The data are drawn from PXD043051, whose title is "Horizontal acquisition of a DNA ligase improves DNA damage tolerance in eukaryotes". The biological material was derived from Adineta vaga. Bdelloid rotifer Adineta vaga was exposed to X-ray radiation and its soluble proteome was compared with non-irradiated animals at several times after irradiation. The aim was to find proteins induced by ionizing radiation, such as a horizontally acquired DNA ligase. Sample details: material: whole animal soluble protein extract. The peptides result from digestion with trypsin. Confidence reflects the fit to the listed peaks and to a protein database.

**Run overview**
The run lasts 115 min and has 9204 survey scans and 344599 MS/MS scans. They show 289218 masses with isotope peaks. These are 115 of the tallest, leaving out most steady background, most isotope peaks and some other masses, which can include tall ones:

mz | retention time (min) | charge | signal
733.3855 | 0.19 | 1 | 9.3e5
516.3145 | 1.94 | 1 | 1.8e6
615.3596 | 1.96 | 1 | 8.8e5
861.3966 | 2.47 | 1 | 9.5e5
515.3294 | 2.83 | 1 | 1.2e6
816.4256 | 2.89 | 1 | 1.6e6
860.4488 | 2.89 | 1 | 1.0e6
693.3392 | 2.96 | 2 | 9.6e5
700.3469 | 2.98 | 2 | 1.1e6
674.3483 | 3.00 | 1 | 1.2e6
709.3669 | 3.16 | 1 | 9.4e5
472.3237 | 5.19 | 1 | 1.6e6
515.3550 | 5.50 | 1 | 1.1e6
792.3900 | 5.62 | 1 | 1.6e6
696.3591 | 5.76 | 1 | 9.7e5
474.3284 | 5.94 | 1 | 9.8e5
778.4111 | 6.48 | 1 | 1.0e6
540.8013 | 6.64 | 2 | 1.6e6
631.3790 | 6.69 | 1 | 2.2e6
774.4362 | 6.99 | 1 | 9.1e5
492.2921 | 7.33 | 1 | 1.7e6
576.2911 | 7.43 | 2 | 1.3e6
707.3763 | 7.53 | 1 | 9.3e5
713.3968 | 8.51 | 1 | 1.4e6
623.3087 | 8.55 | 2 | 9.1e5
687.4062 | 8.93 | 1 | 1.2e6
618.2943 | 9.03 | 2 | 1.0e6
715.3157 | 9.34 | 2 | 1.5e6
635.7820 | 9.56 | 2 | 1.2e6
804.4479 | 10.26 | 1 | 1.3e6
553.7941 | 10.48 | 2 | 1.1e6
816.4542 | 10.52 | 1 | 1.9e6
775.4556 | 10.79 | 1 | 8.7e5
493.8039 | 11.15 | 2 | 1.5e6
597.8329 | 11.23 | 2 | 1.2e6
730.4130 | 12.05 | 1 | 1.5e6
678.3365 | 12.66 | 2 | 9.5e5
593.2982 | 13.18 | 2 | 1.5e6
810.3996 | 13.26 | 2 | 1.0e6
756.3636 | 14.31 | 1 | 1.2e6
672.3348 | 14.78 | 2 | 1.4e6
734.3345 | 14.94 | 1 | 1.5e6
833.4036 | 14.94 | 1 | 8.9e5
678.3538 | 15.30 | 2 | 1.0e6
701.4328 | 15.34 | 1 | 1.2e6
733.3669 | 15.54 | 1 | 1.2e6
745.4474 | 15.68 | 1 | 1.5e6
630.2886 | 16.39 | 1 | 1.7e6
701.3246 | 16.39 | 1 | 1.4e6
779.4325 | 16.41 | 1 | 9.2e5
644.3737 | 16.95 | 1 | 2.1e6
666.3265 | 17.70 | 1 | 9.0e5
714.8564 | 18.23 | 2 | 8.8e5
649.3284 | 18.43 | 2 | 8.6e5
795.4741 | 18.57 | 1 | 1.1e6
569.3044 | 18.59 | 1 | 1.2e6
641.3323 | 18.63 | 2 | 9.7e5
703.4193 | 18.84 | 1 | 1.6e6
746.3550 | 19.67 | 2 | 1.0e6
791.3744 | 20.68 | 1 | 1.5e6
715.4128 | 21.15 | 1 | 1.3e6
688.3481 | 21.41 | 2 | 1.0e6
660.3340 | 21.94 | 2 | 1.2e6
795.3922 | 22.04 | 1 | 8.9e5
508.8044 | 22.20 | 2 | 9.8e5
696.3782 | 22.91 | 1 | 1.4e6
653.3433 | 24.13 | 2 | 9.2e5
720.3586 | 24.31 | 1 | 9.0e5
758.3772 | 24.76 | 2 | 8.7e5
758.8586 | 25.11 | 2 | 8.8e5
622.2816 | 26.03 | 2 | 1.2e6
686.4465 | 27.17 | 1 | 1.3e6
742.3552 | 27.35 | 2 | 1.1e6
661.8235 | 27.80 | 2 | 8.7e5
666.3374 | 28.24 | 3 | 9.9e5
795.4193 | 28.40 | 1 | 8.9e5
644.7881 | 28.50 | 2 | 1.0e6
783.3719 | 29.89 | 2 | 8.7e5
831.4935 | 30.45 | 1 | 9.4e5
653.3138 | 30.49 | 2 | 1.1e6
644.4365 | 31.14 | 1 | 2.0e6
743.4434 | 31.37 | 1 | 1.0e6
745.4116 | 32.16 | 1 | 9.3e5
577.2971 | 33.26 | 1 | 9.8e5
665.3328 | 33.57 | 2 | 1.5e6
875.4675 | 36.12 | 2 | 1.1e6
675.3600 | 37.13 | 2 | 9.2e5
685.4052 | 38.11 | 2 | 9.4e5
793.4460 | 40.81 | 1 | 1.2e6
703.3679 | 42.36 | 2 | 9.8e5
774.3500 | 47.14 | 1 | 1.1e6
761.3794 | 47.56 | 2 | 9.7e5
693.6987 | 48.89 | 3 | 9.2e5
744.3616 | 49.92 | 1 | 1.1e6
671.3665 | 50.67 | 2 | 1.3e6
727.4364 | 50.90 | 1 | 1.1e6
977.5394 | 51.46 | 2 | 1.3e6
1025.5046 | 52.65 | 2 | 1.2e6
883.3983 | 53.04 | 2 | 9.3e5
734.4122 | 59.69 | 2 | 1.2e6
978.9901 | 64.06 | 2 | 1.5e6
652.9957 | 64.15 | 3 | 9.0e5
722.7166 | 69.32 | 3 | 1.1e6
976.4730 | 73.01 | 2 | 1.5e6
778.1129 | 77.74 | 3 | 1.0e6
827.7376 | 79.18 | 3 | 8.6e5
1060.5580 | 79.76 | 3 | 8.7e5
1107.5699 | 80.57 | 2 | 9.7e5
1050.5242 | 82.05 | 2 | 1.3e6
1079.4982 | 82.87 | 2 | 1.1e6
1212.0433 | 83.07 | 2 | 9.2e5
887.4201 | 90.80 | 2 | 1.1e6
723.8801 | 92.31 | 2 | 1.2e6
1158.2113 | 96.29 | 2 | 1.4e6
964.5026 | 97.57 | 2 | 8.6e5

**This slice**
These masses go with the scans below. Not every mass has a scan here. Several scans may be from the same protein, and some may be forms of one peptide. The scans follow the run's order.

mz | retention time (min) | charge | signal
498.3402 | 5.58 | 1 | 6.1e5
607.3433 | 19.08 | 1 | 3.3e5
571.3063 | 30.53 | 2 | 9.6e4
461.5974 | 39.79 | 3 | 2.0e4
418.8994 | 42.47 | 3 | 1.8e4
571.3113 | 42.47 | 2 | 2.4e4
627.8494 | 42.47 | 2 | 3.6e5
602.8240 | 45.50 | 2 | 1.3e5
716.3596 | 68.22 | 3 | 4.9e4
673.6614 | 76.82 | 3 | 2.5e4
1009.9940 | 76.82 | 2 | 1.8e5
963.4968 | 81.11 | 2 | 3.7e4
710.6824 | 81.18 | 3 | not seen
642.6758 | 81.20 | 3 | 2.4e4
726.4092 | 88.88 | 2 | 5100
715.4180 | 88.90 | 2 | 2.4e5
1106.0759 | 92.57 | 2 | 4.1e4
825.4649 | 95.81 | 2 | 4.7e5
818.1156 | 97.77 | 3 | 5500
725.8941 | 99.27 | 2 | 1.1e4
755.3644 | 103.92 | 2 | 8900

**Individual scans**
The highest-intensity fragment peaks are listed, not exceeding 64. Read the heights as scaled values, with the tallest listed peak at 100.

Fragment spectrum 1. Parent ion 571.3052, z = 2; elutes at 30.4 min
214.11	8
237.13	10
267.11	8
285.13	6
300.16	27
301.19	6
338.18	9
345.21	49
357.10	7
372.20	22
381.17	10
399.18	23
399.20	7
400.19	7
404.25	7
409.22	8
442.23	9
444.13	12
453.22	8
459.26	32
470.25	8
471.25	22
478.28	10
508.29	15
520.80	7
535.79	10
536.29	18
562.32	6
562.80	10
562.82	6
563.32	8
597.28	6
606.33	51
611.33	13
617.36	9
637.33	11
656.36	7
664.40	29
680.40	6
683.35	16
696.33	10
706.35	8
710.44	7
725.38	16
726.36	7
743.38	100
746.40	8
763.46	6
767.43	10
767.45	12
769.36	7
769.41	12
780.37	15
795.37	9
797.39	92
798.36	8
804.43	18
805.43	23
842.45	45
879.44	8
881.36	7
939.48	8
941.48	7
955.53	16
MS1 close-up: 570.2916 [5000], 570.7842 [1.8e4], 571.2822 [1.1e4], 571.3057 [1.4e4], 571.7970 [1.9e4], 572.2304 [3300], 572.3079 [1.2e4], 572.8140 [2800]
Peak assignments: 345.21 -> y3 +PTK | 459.26 -> y4 +N | 606.33 -> y5 +F | 743.38 -> y6 +H | 372.20 -> y6++ | 842.45 -> y7 +V | 955.53 -> y8 +I | 478.28 -> y8++ | 535.79 -> y9++ +D | 300.16 -> b3 +ADI | 536.29 -> b5 +VH | 683.35 -> b6 +F | 797.39 -> b7 +N | 399.20 -> b7++ | 442.23 -> y4-NH3 | 725.38 -> y6-H2O | 726.36 -> y6-NH3 | 780.37 -> b7-NH3 | 508.29 -> a5 | 399.18 -> int. HFN
Likeliest peptide: ADIVHFNPTK 0.99

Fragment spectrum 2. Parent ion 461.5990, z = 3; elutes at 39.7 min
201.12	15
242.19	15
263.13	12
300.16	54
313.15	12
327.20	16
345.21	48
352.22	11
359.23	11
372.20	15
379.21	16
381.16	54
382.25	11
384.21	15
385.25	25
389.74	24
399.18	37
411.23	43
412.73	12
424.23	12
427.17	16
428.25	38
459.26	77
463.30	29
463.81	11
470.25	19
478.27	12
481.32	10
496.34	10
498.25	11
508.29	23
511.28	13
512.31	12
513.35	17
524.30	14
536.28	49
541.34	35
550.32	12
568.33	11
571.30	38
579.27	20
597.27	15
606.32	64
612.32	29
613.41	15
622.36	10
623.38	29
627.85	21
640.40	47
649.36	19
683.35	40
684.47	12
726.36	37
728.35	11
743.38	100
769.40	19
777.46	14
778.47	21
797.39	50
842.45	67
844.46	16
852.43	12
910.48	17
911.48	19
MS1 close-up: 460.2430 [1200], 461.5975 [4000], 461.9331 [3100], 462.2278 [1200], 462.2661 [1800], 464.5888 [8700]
Relative to scan 1, the neutral mass is about 241.18 Da heavier. Shared peaks include scan 1's y3, y4, y5, y6, y6++, y7 and y8++. Moved by the same mass: that scan's b3 to 541.34 (b5 here), b5 to 777.46 (b7 here).
Peak assignments: 345.21 -> y3 +PTK | 459.26 -> y4 +N | 606.32 -> y5 +F | 743.38 -> y6 +H | 372.20 -> y6++ | 842.45 -> y7 +V | 478.27 -> y8++ +I | 571.30 -> y10++ +AD | 627.85 -> y11++ +L | 242.19 -> b2 +KL | 428.25 -> b4 +AD | 541.34 -> b5 +I | 640.40 -> b6 +V | 777.46 -> b7 +H | 327.20 -> y3-H2O | 726.36 -> y6-NH3 | 412.73 -> y7-H2O++ | 411.23 -> b4-NH3 | 524.30 -> b5-NH3 | 623.38 -> b6-NH3 | 511.28 -> b9-NH3++ | 300.16 -> int. LAD | 313.15 -> int. NPT | 399.18 -> int. HFN
Likeliest peptide: KLADIVHFNPTK 0.99

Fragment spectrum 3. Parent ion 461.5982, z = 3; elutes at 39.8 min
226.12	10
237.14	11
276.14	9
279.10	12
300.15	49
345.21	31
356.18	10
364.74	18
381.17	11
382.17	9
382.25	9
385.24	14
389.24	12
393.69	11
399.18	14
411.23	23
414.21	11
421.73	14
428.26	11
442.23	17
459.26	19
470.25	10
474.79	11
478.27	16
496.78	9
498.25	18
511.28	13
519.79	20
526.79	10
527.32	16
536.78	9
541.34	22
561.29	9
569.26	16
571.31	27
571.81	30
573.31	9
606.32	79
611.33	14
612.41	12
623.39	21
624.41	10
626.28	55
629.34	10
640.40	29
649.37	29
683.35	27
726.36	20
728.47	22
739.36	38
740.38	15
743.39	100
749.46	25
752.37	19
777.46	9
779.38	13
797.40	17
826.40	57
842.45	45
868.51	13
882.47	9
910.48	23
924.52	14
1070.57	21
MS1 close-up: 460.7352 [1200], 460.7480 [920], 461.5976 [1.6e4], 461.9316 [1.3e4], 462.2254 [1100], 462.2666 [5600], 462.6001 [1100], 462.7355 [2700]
The same precursor as scan 2 and at about the same time. The peaks in common include scan 2's b7, y3, y4, y5, y6, y7, y8++ and y10++.
Peak assignments: 345.21 -> y3 +PTK | 459.26 -> y4 +N | 606.32 -> y5 +F | 743.39 -> y6 +H | 842.45 -> y7 +V | 421.73 -> y7++ | 478.27 -> y8++ +I | 1070.57 -> y9 +D | 571.31 -> y10++ +A | 428.26 -> b4 | 541.34 -> b5 +I | 640.40 -> b6 +V | 777.46 -> b7 +H | 389.24 -> b7++ | 924.52 -> b8 +F | 519.79 -> b9++ +N | 442.23 -> y4-NH3 | 726.36 -> y6-NH3 | 526.79 -> y9-H2O++ | 411.23 -> b4-NH3 | 623.39 -> b6-NH3 | 511.28 -> b9-NH3++ | 612.41 -> a6 | 749.46 -> a7 | 300.15 -> int. LAD | 399.18 -> int. HFN | 498.25 -> int. VHFN | 571.81 -> y10++ 13C
Likeliest peptide: KLADIVHFNPTK 0.99

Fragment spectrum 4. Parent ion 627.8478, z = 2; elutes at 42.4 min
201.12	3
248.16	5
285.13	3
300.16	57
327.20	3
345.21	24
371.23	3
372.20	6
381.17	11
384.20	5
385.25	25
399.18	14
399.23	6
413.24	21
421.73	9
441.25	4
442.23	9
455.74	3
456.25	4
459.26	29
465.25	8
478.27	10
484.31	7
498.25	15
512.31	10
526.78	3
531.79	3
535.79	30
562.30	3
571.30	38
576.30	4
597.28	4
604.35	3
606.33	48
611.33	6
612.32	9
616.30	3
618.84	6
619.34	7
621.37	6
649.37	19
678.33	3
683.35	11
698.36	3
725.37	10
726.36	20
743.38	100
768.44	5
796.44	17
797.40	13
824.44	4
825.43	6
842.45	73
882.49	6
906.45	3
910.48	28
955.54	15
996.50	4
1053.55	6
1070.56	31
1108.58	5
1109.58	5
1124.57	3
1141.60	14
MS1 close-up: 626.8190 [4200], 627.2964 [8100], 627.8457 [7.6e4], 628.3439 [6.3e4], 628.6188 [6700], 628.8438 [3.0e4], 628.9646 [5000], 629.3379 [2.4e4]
Relative to scan 1, the neutral mass is about 113.09 Da heavier. Shared peaks include that scan's y4, y5, y6, y6++, y7, y8, y8++ and y9++. Moved by the same mass, divided by the ion's charge: scan 1's b3 to 413.24 (b4 here), b5 to 649.37 (b6 here), b6 to 796.44 (b7 here), b7 to 910.48 (b8 here), b7++ to 455.74 (b8++ here).
Peak assignments: 248.16 -> y2 +TK | 345.21 -> y3 +P | 459.26 -> y4 +N | 606.33 -> y5 +F | 743.38 -> y6 +H | 372.20 -> y6++ | 842.45 -> y7 +V | 421.73 -> y7++ | 955.54 -> y8 +I | 478.27 -> y8++ | 1070.56 -> y9 +D | 535.79 -> y9++ | 1141.60 -> y10 +A | 571.30 -> y10++ | 300.16 -> b3 +LAD | 413.24 -> b4 +I | 512.31 -> b5 +V | 649.37 -> b6 +H | 796.44 -> b7 +F | 910.48 -> b8 +N | 455.74 -> b8++ | 1108.58 -> b10 +PT | 327.20 -> y3-H2O | 441.25 -> y4-H2O | 442.23 -> y4-NH3 | 725.37 -> y6-H2O | 726.36 -> y6-NH3 | 824.44 -> y7-H2O | 825.43 -> y7-NH3 | 1053.55 -> y9-NH3 | 526.78 -> y9-H2O++ | 1124.57 -> y10-NH3 | 562.30 -> y10-H2O++ | 385.25 -> a4 | 484.31 -> a5 | 621.37 -> a6 | 768.44 -> a7 | 882.49 -> a8 | 618.84 -> parent-H2O++ | 619.34 -> parent-NH3++ | 285.13 -> int. HF | 384.20 -> int. VHF | 399.18 -> int. HFN | 399.23 -> int. ADIV | 465.25 -> int. DIVH | 498.25 -> int. VHFN | 1109.58 -> b10 13C
Likeliest peptide: LADIVHFNPTK 0.99

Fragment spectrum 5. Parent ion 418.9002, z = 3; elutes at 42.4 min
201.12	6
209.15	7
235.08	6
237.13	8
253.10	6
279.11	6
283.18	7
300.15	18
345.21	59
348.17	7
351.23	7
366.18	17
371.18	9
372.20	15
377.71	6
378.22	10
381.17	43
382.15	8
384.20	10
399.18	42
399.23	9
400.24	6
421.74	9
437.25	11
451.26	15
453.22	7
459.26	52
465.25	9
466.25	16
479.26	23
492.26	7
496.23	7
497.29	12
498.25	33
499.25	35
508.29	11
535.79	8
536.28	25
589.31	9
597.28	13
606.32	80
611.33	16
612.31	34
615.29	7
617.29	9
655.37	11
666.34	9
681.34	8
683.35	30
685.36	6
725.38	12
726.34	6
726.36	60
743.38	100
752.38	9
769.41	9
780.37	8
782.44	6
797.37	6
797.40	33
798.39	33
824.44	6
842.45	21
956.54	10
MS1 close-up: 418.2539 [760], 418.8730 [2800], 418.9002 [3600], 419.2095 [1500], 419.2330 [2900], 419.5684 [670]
Same neutral mass as scan 4, at another charge and at about the same time. The peaks in common include that scan's b3, y3, y4, y5, y6, y6++, y7 and y9++.
Peak assignments: 345.21 -> y3 +PTK | 459.26 -> y4 +N | 606.32 -> y5 +F | 743.38 -> y6 +H | 372.20 -> y6++ | 842.45 -> y7 +V | 535.79 -> y9++ +DI | 300.15 -> b3 +LAD | 725.38 -> y6-H2O | 726.36 -> y6-NH3 | 824.44 -> y7-H2O | 384.20 -> int. VHF | 399.18 -> int. HFN | 496.23 -> int. HFNP | 497.29 -> int. IVHF | 498.25 -> int. VHFN
Likeliest peptide: LADIVHFNPTK 0.99

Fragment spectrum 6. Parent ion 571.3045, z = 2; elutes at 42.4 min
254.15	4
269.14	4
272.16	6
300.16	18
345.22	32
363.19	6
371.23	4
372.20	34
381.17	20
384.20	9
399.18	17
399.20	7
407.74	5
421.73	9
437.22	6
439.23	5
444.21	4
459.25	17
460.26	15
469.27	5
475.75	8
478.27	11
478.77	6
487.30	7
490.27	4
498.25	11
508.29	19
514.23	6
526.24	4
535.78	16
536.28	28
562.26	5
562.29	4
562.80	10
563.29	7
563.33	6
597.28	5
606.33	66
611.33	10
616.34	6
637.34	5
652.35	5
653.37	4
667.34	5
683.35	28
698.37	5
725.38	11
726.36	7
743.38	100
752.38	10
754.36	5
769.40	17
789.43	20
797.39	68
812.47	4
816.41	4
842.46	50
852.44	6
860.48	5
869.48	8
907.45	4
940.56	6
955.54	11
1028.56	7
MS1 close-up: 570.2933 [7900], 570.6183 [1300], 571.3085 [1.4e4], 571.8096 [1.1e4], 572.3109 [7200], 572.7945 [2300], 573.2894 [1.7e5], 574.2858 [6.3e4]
Same precursor as scan 1, but 12 min later. Recurring here: that scan's y4, y5, y6, y6++, y7, y8, y8++ and y9++.
Peak assignments: 345.22 -> y3 +PTK | 459.25 -> y4 +N | 606.33 -> y5 +F | 743.38 -> y6 +H | 372.20 -> y6++ | 842.46 -> y7 +V | 421.73 -> y7++ | 955.54 -> y8 +I | 478.27 -> y8++ | 535.78 -> y9++ +D | 300.16 -> b3 +ADI | 536.28 -> b5 +VH | 683.35 -> b6 +F | 797.39 -> b7 +N | 399.20 -> b7++ | 498.25 -> b9++ +PT | 725.38 -> y6-H2O | 726.36 -> y6-NH3 | 363.19 -> y6-H2O++ | 469.27 -> y8-H2O++ | 272.16 -> a3 | 508.29 -> a5 | 769.40 -> a7 | 562.29 -> parent-H2O++ | 384.20 -> int. VHF | 399.18 -> int. HFN
Likeliest peptide: ADIVHFNPTK 0.99

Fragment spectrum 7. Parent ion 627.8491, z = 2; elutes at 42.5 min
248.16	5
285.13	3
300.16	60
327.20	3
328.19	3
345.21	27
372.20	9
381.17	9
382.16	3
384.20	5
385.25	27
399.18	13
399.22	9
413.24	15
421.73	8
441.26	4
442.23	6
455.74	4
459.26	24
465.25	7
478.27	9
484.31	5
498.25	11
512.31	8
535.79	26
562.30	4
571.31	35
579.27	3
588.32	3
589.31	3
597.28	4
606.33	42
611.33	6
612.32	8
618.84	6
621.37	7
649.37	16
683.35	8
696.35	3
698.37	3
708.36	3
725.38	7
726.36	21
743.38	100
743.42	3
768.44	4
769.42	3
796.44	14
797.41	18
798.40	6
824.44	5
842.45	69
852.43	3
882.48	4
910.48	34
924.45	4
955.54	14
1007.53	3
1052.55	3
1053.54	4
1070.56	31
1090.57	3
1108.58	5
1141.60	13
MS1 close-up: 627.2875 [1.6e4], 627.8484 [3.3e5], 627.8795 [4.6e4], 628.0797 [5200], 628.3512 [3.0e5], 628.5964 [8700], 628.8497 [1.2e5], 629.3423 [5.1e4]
The same precursor as scan 4 and at about the same time. Recurring here: that scan's y7, y7++, y8, y8++, y9, y9++, y10 and y10++.
Peak assignments: 248.16 -> y2 +TK | 345.21 -> y3 +P | 459.26 -> y4 +N | 606.33 -> y5 +F | 743.38 -> y6 +H | 372.20 -> y6++ | 842.45 -> y7 +V | 421.73 -> y7++ | 955.54 -> y8 +I | 478.27 -> y8++ | 1070.56 -> y9 +D | 535.79 -> y9++ | 1141.60 -> y10 +A | 571.31 -> y10++ | 300.16 -> b3 +LAD | 413.24 -> b4 +I | 512.31 -> b5 +V | 649.37 -> b6 +H | 796.44 -> b7 +F | 910.48 -> b8 +N | 455.74 -> b8++ | 1007.53 -> b9 +P | 1108.58 -> b10 +T | 327.20 -> y3-H2O | 328.19 -> y3-NH3 | 442.23 -> y4-NH3 | 588.32 -> y5-H2O | 589.31 -> y5-NH3 | 725.38 -> y6-H2O | 726.36 -> y6-NH3 | 1052.55 -> y9-H2O | 1053.54 -> y9-NH3 | 562.30 -> y10-H2O++ | 1090.57 -> b10-H2O | 385.25 -> a4 | 484.31 -> a5 | 621.37 -> a6 | 768.44 -> a7 | 882.48 -> a8 | 618.84 -> parent-H2O++ | 384.20 -> int. VHF | 399.18 -> int. HFN | 399.22 -> int. ADIV | 465.25 -> int. DIVH | 498.25 -> int. VHFN
Likeliest peptide: LADIVHFNPTK 0.99

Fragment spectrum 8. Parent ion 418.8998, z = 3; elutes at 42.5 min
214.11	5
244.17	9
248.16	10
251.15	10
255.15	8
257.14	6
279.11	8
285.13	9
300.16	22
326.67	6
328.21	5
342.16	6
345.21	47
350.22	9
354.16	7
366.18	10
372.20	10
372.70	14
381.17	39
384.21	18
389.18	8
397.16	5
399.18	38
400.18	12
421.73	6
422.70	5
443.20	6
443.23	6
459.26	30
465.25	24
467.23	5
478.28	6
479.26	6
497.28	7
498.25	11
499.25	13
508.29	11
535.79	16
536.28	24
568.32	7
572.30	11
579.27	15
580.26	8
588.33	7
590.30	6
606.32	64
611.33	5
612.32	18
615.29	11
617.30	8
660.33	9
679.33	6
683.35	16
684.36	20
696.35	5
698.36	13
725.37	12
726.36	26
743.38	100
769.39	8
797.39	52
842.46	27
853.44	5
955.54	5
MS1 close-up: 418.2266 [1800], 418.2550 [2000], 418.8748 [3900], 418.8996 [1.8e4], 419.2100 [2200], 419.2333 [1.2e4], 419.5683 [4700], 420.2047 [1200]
The same precursor as scan 5 and at about the same time. The peaks in common include scan 5's b3, y3, y4, y5, y6, y6++, y7 and y9++.
Peak assignments: 248.16 -> y2 +TK | 345.21 -> y3 +P | 459.26 -> y4 +N | 606.32 -> y5 +F | 743.38 -> y6 +H | 372.20 -> y6++ | 842.46 -> y7 +V | 421.73 -> y7++ | 955.54 -> y8 +I | 478.28 -> y8++ | 535.79 -> y9++ +D | 300.16 -> b3 +LAD | 725.37 -> y6-H2O | 726.36 -> y6-NH3 | 384.21 -> int. VHF | 399.18 -> int. HFN | 465.25 -> int. DIVH | 498.25 -> int. VHFN
Likeliest peptide: LADIVHFNPTK 0.99

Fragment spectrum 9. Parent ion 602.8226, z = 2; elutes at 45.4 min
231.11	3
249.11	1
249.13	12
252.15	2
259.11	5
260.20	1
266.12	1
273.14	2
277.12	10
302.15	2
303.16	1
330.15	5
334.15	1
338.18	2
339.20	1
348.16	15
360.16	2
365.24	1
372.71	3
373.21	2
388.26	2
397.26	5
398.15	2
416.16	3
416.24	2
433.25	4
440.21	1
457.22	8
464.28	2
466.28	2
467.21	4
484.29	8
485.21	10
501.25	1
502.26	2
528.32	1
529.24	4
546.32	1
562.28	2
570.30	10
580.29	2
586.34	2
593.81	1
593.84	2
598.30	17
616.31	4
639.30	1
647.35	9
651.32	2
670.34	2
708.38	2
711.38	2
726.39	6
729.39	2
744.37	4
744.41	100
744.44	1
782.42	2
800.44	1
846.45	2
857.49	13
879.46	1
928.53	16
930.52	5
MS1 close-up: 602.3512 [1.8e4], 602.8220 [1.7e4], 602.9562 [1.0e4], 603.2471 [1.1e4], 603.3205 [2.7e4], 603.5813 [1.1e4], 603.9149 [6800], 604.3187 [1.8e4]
Peak assignments: 260.20 -> y2 +LK | 397.26 -> y3 +H | 484.29 -> y4 +S | 647.35 -> y5 +Y | 744.41 -> y6 +P | 372.71 -> y6++ | 857.49 -> y7 +I | 928.53 -> y8 +A | 277.12 -> b2 +EF | 348.16 -> b3 +A | 466.28 -> y4-H2O | 726.39 -> y6-H2O | 259.11 -> b2-H2O | 330.15 -> b3-H2O | 249.13 -> a2 | 593.81 -> parent-H2O++ | 338.18 -> int. SHL | 485.21 -> int. PYSH | 501.25 -> int. YSHL | 598.30 -> int. PYSHL
Likeliest peptide: EFAIPYSHLK 0.99

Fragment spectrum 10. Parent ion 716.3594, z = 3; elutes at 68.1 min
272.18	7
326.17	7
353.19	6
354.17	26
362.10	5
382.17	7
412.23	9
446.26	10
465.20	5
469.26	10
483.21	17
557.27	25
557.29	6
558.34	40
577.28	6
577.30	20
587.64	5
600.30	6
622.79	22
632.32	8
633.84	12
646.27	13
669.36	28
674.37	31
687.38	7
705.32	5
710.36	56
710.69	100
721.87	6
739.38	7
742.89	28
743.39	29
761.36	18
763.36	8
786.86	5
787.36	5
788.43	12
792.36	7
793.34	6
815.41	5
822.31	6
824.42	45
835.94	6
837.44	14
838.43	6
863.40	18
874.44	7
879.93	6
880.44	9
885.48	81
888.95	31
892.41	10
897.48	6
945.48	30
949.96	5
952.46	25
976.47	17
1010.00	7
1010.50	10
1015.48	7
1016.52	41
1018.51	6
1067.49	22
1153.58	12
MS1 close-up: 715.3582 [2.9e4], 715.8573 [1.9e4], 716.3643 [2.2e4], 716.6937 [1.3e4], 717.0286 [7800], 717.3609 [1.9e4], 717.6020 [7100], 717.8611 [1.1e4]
Peak assignments: 558.34 -> y4 | 687.38 -> y5 +E | 788.43 -> y6 +T | 885.48 -> y7 +P | 1016.52 -> y8 +M | 1153.58 -> y9 +H | 577.30 -> y9++ | 633.84 -> y10++ +L | 669.36 -> y11++ +A | 742.89 -> y12++ +F | 824.42 -> y13++ +Y | 888.95 -> y14++ +E | 945.48 -> y15++ +L | 1010.00 -> y16++ +E | 815.41 -> y13-H2O++ | 879.93 -> y14-H2O++ | 880.44 -> y14-NH3++ | 354.17 -> b3-NH3 | 483.21 -> b4-NH3 | 646.27 -> b5-NH3 | 792.36 -> b6-H2O | 793.34 -> b6-NH3 | 863.40 -> b7-H2O | 976.47 -> b8-H2O | 557.27 -> b9-H2O++ | 622.79 -> b10-H2O++ | 786.86 -> b13-NH3++ | 710.36 -> parent-H2O+++ | 710.69 -> parent-NH3+++ | 382.17 -> int. YFA | 412.23 -> int. PWK | 469.26 -> int. FALH | 739.38 -> int. PTEPWK | 743.39 -> y12++ 13C | 787.36 -> b13-NH3++ 13C | 1010.50 -> y16++ 13C
Likeliest peptide: QELEYFALHMPTEPWKK 0.99

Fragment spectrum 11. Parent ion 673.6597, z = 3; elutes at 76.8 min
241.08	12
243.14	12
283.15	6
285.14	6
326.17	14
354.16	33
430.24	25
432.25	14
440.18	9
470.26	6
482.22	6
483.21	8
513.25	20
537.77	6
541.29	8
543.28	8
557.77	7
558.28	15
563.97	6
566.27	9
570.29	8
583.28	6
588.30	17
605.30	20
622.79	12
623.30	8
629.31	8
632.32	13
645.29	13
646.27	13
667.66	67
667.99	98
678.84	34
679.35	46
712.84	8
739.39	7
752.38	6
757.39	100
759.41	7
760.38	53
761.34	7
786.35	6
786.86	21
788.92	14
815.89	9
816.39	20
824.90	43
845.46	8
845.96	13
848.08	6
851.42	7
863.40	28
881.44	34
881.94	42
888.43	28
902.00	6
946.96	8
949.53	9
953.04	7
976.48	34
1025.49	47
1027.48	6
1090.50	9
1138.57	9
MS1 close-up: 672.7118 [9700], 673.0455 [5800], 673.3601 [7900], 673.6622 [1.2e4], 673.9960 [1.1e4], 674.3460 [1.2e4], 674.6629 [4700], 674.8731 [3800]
Against scan 10, this peptide measures about 128.10 Da lighter. Moved by the same mass, divided by the ion's charge: scan 10's y4 to 430.24 (y3 here), y7 to 757.39 (y6 here), y8 to 888.43 (y7 here), y9 to 1025.49 (y8 here), y9++ to 513.25 (y8++ here).
Peak assignments: 430.24 -> y3 +PWK | 757.39 -> y6 +PTE | 888.43 -> y7 +M | 1025.49 -> y8 +H | 513.25 -> y8++ | 1138.57 -> y9 +L | 605.30 -> y10++ +A | 678.84 -> y11++ +F | 760.38 -> y12++ +Y | 824.90 -> y13++ +E | 881.44 -> y14++ +L | 566.27 -> b9++ | 541.29 -> y4-H2O | 739.39 -> y6-H2O | 815.89 -> y13-H2O++ | 816.39 -> y13-NH3++ | 241.08 -> b2-NH3 | 354.16 -> b3-NH3 | 482.22 -> b4-H2O | 483.21 -> b4-NH3 | 645.29 -> b5-H2O | 646.27 -> b5-NH3 | 863.40 -> b7-H2O | 976.48 -> b8-H2O | 557.77 -> b9-NH3++ | 622.79 -> b10-H2O++ | 786.35 -> b13-H2O++ | 786.86 -> b13-NH3++ | 667.66 -> parent-H2O+++ | 667.99 -> parent-NH3+++ | 243.14 -> int. EL | 440.18 -> int. EYF | 679.35 -> y11++ 13C | 881.94 -> y14++ 13C
Likeliest peptide: QELEYFALHMPTEPWK 0.99

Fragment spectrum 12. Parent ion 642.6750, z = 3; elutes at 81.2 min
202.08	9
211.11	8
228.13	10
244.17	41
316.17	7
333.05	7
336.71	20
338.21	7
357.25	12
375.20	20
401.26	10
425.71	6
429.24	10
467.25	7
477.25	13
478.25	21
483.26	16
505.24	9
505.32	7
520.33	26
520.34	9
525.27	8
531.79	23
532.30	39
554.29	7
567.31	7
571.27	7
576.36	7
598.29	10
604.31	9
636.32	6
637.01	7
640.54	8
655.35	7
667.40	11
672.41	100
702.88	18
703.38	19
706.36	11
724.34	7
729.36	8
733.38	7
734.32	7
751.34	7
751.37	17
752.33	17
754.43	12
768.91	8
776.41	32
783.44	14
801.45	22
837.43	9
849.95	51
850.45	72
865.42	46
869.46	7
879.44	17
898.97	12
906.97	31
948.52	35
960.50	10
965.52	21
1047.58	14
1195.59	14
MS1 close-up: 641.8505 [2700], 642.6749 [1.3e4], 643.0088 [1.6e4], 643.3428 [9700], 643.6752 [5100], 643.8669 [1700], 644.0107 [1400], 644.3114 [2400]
Peak assignments: 244.17 -> y2 +PK | 357.25 -> y3 +I | 672.41 -> y6 +PAF | 336.71 -> y6++ | 801.45 -> y7 +Q[+0.9840] | 948.52 -> y8 +F | 1047.58 -> y9 +V | 702.88 -> y12++ +NDK | 776.41 -> y13++ +F | 849.95 -> y14++ +F | 906.97 -> y15++ +N | 228.13 -> b2 +LN | 375.20 -> b3 +F | 636.32 -> b5 +FN | 751.34 -> b6 +D | 879.44 -> b7 +K | 211.11 -> b2-NH3 | 505.24 -> b4-NH3 | 734.32 -> b6-NH3 | 960.50 -> b8-H2O | 554.29 -> b9-H2O++ | 637.01 -> parent-NH3+++ | 316.17 -> int. PAF | 703.38 -> y12++ 13C | 850.45 -> y14++ 13C
Likeliest peptide: LNFFNDKVFQ[+0.9840]PAFIPK 0.99

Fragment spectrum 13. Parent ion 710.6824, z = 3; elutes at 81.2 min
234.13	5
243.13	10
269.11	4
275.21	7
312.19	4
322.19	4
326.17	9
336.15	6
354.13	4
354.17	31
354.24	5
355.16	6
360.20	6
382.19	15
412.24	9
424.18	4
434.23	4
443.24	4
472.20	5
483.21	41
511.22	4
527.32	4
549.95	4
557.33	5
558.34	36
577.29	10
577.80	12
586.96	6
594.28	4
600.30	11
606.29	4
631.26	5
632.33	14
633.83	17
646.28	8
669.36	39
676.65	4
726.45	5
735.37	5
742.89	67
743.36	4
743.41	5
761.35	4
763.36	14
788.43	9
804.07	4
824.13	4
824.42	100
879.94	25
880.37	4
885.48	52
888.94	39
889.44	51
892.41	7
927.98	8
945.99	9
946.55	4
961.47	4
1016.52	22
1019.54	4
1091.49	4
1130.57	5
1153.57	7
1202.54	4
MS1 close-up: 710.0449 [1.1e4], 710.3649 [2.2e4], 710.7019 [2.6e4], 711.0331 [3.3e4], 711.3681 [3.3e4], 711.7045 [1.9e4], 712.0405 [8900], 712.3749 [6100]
Compared with scan 10, the neutral mass is about 17.03 Da lighter. Recurring here: scan 10's y8, y9, y9++, y10++, y11++, y12++, y13++ and y14++.
Peak assignments: 275.21 -> y2 +KK | 558.34 -> y4 +PW | 788.43 -> y6 +TE | 885.48 -> y7 +P | 443.24 -> y7++ | 1016.52 -> y8 +M | 1153.57 -> y9 +H | 577.29 -> y9++ | 633.83 -> y10++ +L | 669.36 -> y11++ +A | 742.89 -> y12++ +F | 824.42 -> y13++ +Y | 888.94 -> y14++ +E | 354.17 -> b3 +[-17.0265]-QEL | 483.21 -> b4 +E | 646.28 -> b5 +Y | 879.94 -> y14-H2O++ | 336.15 -> b3-H2O | 326.17 -> a3 | 243.13 -> int. EL | 269.11 -> int. HM | 322.19 -> int. ALH | 382.19 -> int. LHM | 412.24 -> int. PWK | 511.22 -> int. EYFA | 577.80 -> y9++ 13C | 889.44 -> y14++ 13C
Likeliest peptide: [-17.0265]-QELEYFALHMPTEPWKK 0.99

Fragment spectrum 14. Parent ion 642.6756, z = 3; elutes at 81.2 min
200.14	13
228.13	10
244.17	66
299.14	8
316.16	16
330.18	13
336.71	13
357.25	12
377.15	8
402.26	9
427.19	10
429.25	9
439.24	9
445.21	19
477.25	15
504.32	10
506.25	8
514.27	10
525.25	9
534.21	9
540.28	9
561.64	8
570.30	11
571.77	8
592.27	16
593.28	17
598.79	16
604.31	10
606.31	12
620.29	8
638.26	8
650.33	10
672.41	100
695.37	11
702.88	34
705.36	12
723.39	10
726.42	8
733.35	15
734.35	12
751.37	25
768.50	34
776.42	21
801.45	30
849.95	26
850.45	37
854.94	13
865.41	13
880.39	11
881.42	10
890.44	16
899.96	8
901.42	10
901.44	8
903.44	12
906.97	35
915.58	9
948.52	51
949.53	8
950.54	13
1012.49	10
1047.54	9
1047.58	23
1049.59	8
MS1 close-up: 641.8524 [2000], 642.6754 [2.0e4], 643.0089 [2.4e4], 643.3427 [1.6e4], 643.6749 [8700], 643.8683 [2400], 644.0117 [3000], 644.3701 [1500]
The same precursor as scan 12 and at about the same time. Shared peaks include scan 12's y6++, y7, y8, y9, y12++, y13++, y14++ and y15++.
Peak assignments: 244.17 -> y2 +PK | 357.25 -> y3 +I | 504.32 -> y4 +F | 672.41 -> y6 +PA | 336.71 -> y6++ | 801.45 -> y7 +Q[+0.9840] | 948.52 -> y8 +F | 1047.58 -> y9 +V | 702.88 -> y12++ +NDK | 776.42 -> y13++ +F | 849.95 -> y14++ +F | 906.97 -> y15++ +N | 228.13 -> b2 +LN | 200.14 -> a2 | 316.16 -> int. PAF | 377.15 -> int. FND | 429.25 -> int. PAFI | 445.21 -> int. FQ[+0.9840]PA | 850.45 -> y14++ 13C
Likeliest peptide: LNFFNDKVFQ[+0.9840]PAFIPK 0.99

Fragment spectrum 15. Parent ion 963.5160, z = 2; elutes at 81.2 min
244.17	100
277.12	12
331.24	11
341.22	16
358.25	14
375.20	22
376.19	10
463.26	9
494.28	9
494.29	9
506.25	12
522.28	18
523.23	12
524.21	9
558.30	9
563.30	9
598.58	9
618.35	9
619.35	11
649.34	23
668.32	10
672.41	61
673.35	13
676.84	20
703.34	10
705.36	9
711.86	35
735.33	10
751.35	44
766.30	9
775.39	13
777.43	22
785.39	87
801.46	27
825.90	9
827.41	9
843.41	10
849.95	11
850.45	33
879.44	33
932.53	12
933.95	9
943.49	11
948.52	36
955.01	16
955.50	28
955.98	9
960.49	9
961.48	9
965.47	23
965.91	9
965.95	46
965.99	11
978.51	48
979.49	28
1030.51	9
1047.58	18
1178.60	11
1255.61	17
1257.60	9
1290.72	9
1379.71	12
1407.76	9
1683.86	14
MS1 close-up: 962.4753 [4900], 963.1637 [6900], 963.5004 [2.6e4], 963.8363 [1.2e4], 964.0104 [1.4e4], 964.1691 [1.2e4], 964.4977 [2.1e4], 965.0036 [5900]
Same neutral mass as scan 14, in a different charge state and at about the same time. Shared peaks include that scan's y2, y6, y7, y8, y9 and y14++.
Peak assignments: 244.17 -> y2 +PK | 672.41 -> y6 | 801.46 -> y7 +Q[+0.9840] | 948.52 -> y8 +F | 1047.58 -> y9 +V | 1290.72 -> y11 +DK | 849.95 -> y14++ +FFN | 375.20 -> b3 +LNF | 522.28 -> b4 +F | 751.35 -> b6 +ND | 879.44 -> b7 +K | 978.51 -> b8 +V | 563.30 -> b9++ +F | 711.86 -> b12++ +Q[+0.9840]PA | 785.39 -> b13++ +F | 960.49 -> b8-H2O | 961.48 -> b8-NH3 | 703.34 -> b12-NH3++ | 494.28 -> a4 | 955.01 -> parent-NH3++ | 376.19 -> int. VFQ[+0.9840] | 524.21 -> int. FFND
Likeliest peptide: LNFFNDKVFQ[+0.9840]PAFIPK 0.99

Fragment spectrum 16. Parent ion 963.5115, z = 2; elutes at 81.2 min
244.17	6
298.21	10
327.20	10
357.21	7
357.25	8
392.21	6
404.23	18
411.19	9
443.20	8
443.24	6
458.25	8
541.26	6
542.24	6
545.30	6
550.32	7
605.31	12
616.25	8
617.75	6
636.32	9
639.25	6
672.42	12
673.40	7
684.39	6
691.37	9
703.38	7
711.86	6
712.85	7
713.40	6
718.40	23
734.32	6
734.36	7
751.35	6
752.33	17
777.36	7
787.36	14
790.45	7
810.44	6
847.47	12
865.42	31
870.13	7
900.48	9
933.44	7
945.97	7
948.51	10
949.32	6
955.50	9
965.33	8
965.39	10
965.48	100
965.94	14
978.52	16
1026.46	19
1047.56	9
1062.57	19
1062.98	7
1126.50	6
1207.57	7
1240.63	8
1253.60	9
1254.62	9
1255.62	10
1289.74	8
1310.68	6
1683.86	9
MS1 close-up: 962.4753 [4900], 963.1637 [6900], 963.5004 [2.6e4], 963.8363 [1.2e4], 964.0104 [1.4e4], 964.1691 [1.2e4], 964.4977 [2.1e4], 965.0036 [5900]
The same neutral mass as scan 14, in a different charge state and at about the same time. Shared peaks include scan 14's y2, y3, y6 and y8.
Peak assignments: 244.17 -> y2 +PK | 357.25 -> y3 +I | 672.42 -> y6 +PAF | 948.51 -> y8 +FQ[+0.9840] | 636.32 -> b5 | 751.35 -> b6 +D | 978.52 -> b8 +KV | 1254.62 -> b10 +FQ[+0.9840] | 711.86 -> b12++ +PA | 734.32 -> b6-NH3 | 1255.62 -> b10 13C
Likeliest peptide: LNFFNDKVFQ[+0.9840]PAFIPK 0.55 or LN[+0.9840]FFNDKVFQPAFIPK 0.05
These differ only in where the modification sits.

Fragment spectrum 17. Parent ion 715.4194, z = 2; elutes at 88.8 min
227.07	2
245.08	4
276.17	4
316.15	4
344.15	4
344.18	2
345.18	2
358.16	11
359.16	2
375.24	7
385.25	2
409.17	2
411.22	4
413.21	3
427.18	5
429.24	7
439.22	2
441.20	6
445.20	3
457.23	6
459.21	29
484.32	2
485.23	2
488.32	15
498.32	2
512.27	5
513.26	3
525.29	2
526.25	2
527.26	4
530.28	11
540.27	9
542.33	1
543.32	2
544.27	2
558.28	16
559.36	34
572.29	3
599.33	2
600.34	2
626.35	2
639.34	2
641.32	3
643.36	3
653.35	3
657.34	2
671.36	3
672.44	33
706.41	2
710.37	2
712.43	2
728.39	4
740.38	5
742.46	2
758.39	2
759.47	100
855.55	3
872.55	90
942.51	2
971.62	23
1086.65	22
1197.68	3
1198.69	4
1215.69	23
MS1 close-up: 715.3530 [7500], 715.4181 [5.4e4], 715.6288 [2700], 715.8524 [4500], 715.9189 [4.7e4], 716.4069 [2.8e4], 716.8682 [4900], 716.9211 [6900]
Peak assignments: 276.17 -> y2 +TR | 375.24 -> y3 +V | 488.32 -> y4 +I | 559.36 -> y5 +A | 672.44 -> y6 +L | 759.47 -> y7 +S | 872.55 -> y8 +L | 971.62 -> y9 +V | 1086.65 -> y10 +D | 1215.69 -> y11 +E | 344.18 -> b3 +TLE | 459.21 -> b4 +D | 558.28 -> b5 +V | 671.36 -> b6 +L | 758.39 -> b7 +S | 942.51 -> b9 +LA | 542.33 -> y5-NH3 | 1197.68 -> y11-H2O | 441.20 -> b4-H2O | 540.27 -> b5-H2O | 653.35 -> b6-H2O | 740.38 -> b7-H2O | 530.28 -> a5 | 643.36 -> a6 | 706.41 -> parent-H2O++ | 227.07 -> int. ED-H2O | 245.08 -> int. ED | 344.15 -> int. EDV | 358.16 -> int. LED | 385.25 -> int. LSLA | 457.23 -> int. LEDV | 1198.69 -> y11-H2O 13C
Likeliest peptide: TLEDVLSLAIVTR 0.99

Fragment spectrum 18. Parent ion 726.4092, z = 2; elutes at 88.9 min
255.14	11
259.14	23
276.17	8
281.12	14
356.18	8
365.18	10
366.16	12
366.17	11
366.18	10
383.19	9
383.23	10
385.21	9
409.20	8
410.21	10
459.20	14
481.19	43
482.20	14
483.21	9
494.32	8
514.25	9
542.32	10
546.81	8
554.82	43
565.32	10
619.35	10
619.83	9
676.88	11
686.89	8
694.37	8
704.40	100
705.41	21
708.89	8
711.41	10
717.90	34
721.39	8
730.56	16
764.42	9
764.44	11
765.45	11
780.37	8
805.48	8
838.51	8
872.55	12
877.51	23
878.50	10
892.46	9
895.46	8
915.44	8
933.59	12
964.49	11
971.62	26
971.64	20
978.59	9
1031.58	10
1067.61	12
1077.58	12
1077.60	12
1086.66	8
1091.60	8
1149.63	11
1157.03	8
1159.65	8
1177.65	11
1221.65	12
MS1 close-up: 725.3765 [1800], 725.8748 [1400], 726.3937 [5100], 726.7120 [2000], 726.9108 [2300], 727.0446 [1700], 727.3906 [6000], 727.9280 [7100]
Compared with scan 17, the neutral mass is about 21.98 Da heavier. The peaks in common include scan 17's y2, y8, y9 and y10. Shifted by that mass: that scan's b3 to 366.16, b4 to 481.19, b7 to 780.37, b9 to 964.49.
Peak assignments: 276.17 -> y2 +TR | 872.55 -> y8 | 971.62 -> y9 +V | 1086.66 -> y10 +D | 619.35 -> y11++ +E[+21.9819] | 366.16 -> b3 +TLE[+21.9819] | 481.19 -> b4 +D | 780.37 -> b7 +VLS | 964.49 -> b9 +LA | 1077.58 -> b10 +I | 259.14 -> y2-NH3 | 542.32 -> y5-NH3
Likeliest peptide: TLEDVLSLAIVTR + a sodium ion in place of a proton (+21.982 Da) (site open) 0.90

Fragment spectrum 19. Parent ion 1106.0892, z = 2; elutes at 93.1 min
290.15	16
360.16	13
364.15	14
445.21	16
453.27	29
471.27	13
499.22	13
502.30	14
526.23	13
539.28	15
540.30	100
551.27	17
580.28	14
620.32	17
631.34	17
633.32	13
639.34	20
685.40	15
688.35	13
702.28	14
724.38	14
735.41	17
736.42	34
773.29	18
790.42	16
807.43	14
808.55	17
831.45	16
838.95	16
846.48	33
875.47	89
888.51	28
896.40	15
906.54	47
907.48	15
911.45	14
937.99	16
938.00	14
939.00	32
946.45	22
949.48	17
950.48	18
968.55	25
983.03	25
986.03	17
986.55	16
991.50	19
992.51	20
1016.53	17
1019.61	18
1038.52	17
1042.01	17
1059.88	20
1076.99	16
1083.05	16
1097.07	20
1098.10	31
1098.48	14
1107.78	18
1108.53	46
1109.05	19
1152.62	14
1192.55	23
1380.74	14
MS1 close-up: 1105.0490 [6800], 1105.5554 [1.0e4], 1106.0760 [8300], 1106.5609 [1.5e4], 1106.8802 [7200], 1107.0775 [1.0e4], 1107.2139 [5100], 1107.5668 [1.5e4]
Peak assignments: 949.48 -> y9 | 1192.55 -> y12 +GDA | 453.27 -> b4 | 540.30 -> b5 +S | 736.42 -> b7 +PV | 906.54 -> b9 +AV | 1019.61 -> b10 +I | 992.51 -> y20-NH3++ | 888.51 -> b9-H2O | 1097.07 -> parent-H2O++ | 360.16 -> int. MEV | 950.48 -> y9 13C
Likeliest peptide: LPLESPVAVIGDASGSMEVAIR 0.90

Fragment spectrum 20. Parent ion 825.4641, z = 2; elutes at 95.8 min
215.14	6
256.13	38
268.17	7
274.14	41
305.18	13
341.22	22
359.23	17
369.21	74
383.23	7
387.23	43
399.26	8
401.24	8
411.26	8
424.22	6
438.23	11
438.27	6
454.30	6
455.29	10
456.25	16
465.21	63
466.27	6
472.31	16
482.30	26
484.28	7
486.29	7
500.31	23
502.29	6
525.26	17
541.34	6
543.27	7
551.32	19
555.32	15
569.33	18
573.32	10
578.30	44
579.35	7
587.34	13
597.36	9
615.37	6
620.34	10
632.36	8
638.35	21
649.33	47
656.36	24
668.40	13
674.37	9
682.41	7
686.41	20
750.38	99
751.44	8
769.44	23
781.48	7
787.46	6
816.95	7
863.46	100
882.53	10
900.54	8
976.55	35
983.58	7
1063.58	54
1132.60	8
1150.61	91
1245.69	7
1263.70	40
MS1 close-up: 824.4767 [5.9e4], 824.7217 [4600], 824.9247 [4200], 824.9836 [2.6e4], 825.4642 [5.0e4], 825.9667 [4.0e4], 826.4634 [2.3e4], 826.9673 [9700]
Peak assignments: 305.18 -> y3 +SAK | 465.21 -> y4 +C[+57.0215] | 578.30 -> y5 +I | 649.33 -> y6 +A | 750.38 -> y7 +T | 863.46 -> y8 +L | 976.55 -> y9 +L | 1063.58 -> y10 +S | 1150.61 -> y11 +S | 1263.70 -> y12 +L | 632.36 -> y12++ | 274.14 -> b3 +TAT | 387.23 -> b4 +I | 500.31 -> b5 +L | 587.34 -> b6 +S | 674.37 -> b7 +S | 787.46 -> b8 +L | 900.54 -> b9 +L | 1132.60 -> y11-H2O | 1245.69 -> y12-H2O | 256.13 -> b3-H2O | 369.21 -> b4-H2O | 482.30 -> b5-H2O | 569.33 -> b6-H2O | 656.36 -> b7-H2O | 769.44 -> b8-H2O | 882.53 -> b9-H2O | 983.58 -> b10-H2O | 359.23 -> a4 | 472.31 -> a5 | 816.95 -> parent-NH3++ | 215.14 -> int. TI | 401.24 -> int. ILSS
Likeliest peptide: TATILSSLLTAIC[+57.0215]SAK 0.99

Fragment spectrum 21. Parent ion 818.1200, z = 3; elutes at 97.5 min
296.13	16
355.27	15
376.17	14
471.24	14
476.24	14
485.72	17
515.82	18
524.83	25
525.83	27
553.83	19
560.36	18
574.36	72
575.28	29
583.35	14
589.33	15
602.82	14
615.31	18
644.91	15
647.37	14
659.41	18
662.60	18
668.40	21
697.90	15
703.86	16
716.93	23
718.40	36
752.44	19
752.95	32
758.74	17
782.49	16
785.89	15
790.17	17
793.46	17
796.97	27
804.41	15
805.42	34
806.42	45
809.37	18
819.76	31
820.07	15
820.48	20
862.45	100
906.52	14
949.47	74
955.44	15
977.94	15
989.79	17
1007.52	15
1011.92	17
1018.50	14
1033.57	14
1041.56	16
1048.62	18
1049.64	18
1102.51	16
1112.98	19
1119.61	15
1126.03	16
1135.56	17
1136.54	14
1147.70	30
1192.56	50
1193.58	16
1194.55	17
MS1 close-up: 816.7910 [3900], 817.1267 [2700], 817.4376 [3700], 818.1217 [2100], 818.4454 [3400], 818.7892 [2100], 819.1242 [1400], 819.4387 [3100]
Against scan 19, this peptide measures about 241.17 Da heavier. The peaks in common include that scan's y9 and y12. Moved by the same mass: that scan's b9 to 1147.70 (b11 here).
Peak assignments: 718.40 -> y6 | 805.42 -> y7 +S | 862.45 -> y8 +G | 949.47 -> y9 +S | 1135.56 -> y11 +DA | 1192.56 -> y12 +G | 355.27 -> b3 +IKL | 524.83 -> b10++ | 1147.70 -> b11 +V | 574.36 -> b11++ | 659.41 -> b13++ +IG | 716.93 -> b14++ +D | 752.44 -> b15++ +A | 515.82 -> b10-H2O++ | 752.95 -> b15++ 13C
Likeliest peptide: IKLPLESPVAVIGDASGSMEVAIR 0.90

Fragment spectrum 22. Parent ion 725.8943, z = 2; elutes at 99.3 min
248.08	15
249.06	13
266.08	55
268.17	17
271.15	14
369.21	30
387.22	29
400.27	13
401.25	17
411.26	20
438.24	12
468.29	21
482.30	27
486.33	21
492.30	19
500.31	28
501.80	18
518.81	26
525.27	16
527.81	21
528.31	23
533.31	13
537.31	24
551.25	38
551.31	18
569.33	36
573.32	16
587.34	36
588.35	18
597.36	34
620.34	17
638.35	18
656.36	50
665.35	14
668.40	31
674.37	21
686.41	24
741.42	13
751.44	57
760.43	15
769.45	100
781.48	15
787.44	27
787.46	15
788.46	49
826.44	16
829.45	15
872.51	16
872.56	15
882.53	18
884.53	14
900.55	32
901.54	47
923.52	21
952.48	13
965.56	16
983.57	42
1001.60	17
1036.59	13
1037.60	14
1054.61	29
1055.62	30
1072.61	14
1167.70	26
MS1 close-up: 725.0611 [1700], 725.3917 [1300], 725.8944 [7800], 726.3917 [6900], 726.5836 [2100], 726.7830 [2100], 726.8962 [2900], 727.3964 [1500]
Relative to scan 20, this peptide measures about 199.14 Da lighter. Shared peaks include scan 20's b4, b5, b6, b7, b8 and b9. Moved by the same mass: that scan's y4 to 266.08 (y2 here), y7 to 551.25 (y5 here).
Peak assignments: 266.08 -> y2 +C[+57.0215]S | 551.25 -> y5 +TAI | 387.22 -> b4 | 500.31 -> b5 +L | 587.34 -> b6 +S | 674.37 -> b7 +S | 787.46 -> b8 +L | 900.55 -> b9 +L | 1001.60 -> b10 +T | 1072.61 -> b11 +A | 369.21 -> b4-H2O | 482.30 -> b5-H2O | 569.33 -> b6-H2O | 656.36 -> b7-H2O | 769.45 -> b8-H2O | 882.53 -> b9-H2O | 983.57 -> b10-H2O | 1054.61 -> b11-H2O | 1167.70 -> b12-H2O | 1055.62 -> b11-H2O 13C
Likeliest peptide: TATILSSLLTAIC[+57.0215]S 0.99

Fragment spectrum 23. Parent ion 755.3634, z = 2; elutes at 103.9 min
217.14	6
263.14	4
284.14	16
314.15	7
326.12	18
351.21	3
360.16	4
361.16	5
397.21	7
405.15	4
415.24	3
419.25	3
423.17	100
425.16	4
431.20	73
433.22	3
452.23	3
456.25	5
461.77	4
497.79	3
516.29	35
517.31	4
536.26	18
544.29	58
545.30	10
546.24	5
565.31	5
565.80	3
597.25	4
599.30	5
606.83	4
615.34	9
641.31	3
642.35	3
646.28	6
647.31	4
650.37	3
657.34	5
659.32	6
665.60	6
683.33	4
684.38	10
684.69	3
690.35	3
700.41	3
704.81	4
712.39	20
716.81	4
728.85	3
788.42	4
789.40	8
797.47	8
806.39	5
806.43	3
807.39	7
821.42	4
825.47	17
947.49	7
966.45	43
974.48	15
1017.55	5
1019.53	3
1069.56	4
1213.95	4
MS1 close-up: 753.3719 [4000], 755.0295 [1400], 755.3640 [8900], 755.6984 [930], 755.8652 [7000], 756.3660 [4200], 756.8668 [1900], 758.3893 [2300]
Peak assignments: 326.12 -> y2 +FC[+57.0215] | 423.17 -> y3 +P | 536.26 -> y4 +L | 683.33 -> y5 +F | 966.45 -> y7 +PW | 360.16 -> b3 +DFP | 544.29 -> b5 +AL | 974.48 -> b8 +PWF | 1069.56 -> b9-H2O | 565.31 -> int. PALPW | 712.39 -> int. PALPWF | 788.42 -> int. PWFLPF
Likeliest peptide: DFPALPWFLPFC[+57.0215] 0.99

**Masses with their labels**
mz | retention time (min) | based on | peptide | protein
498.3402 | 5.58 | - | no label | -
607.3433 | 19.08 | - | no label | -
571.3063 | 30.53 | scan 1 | ADIVHFNPTK | Uncharacterized protein (A0A814ZQL0)
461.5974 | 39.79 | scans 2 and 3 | KLADIVHFNPTK | Uncharacterized protein (A0A814ZQL0)
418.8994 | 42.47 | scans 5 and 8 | LADIVHFNPTK | Uncharacterized protein (A0A814ZQL0)
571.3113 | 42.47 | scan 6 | ADIVHFNPTK | Uncharacterized protein (A0A814ZQL0)
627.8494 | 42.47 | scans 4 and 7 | LADIVHFNPTK | Uncharacterized protein (A0A814ZQL0)
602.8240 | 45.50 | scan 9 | EFAIPYSHLK | Uncharacterized protein (A0A814ZQL0)
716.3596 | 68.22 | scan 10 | QELEYFALHMPTEPWKK | Uncharacterized protein (A0A814ZQL0)
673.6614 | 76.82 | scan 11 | QELEYFALHMPTEPWK | Uncharacterized protein (A0A814ZQL0)
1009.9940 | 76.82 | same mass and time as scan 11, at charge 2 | QELEYFALHMPTEPWK | Uncharacterized protein (A0A814ZQL0)
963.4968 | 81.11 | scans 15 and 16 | LNFFNDKVFQ[+0.9840]PAFIPK | Uncharacterized protein (A0A814ZQL0)
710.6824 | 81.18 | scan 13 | [-17.0265]-QELEYFALHMPTEPWKK | Uncharacterized protein (A0A814ZQL0)
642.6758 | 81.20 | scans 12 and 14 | LNFFNDKVFQ[+0.9840]PAFIPK | Uncharacterized protein (A0A814ZQL0)
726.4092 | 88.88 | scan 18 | TLEDVLSLAIVTR, carrying a sodium ion in place of a proton (+21.982 Da) at an undetermined site | Uncharacterized protein (A0A814ZQL0)
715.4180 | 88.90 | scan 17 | TLEDVLSLAIVTR | Uncharacterized protein (A0A814ZQL0)
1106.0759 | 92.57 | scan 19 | LPLESPVAVIGDASGSMEVAIR | Uncharacterized protein (A0A814ZQL0)
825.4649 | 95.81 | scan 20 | TATILSSLLTAIC[+57.0215]SAK | Uncharacterized protein (A0A814ZQL0)
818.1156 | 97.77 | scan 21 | IKLPLESPVAVIGDASGSMEVAIR | Uncharacterized protein (A0A814ZQL0)
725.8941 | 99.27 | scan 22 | TATILSSLLTAIC[+57.0215]S | Uncharacterized protein (A0A814ZQL0)
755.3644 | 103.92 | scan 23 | DFPALPWFLPFC[+57.0215] | Uncharacterized protein (A0A814ZQL0)

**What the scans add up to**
- Scans 1, 2, 3, 4, 5, 6, 7, 8, 9, 10, 11, 12, 13, 14, 15, 17, 18, 19, 20, 21, 22 and 23: 13 peptides of Uncharacterized protein (EDS130_LOCUS27647, A0A814ZQL0, Adineta ricciae). These scans cover residues 507-546, 574-583 and 698-766 of its 929 residues. Scan 16 may belong here too.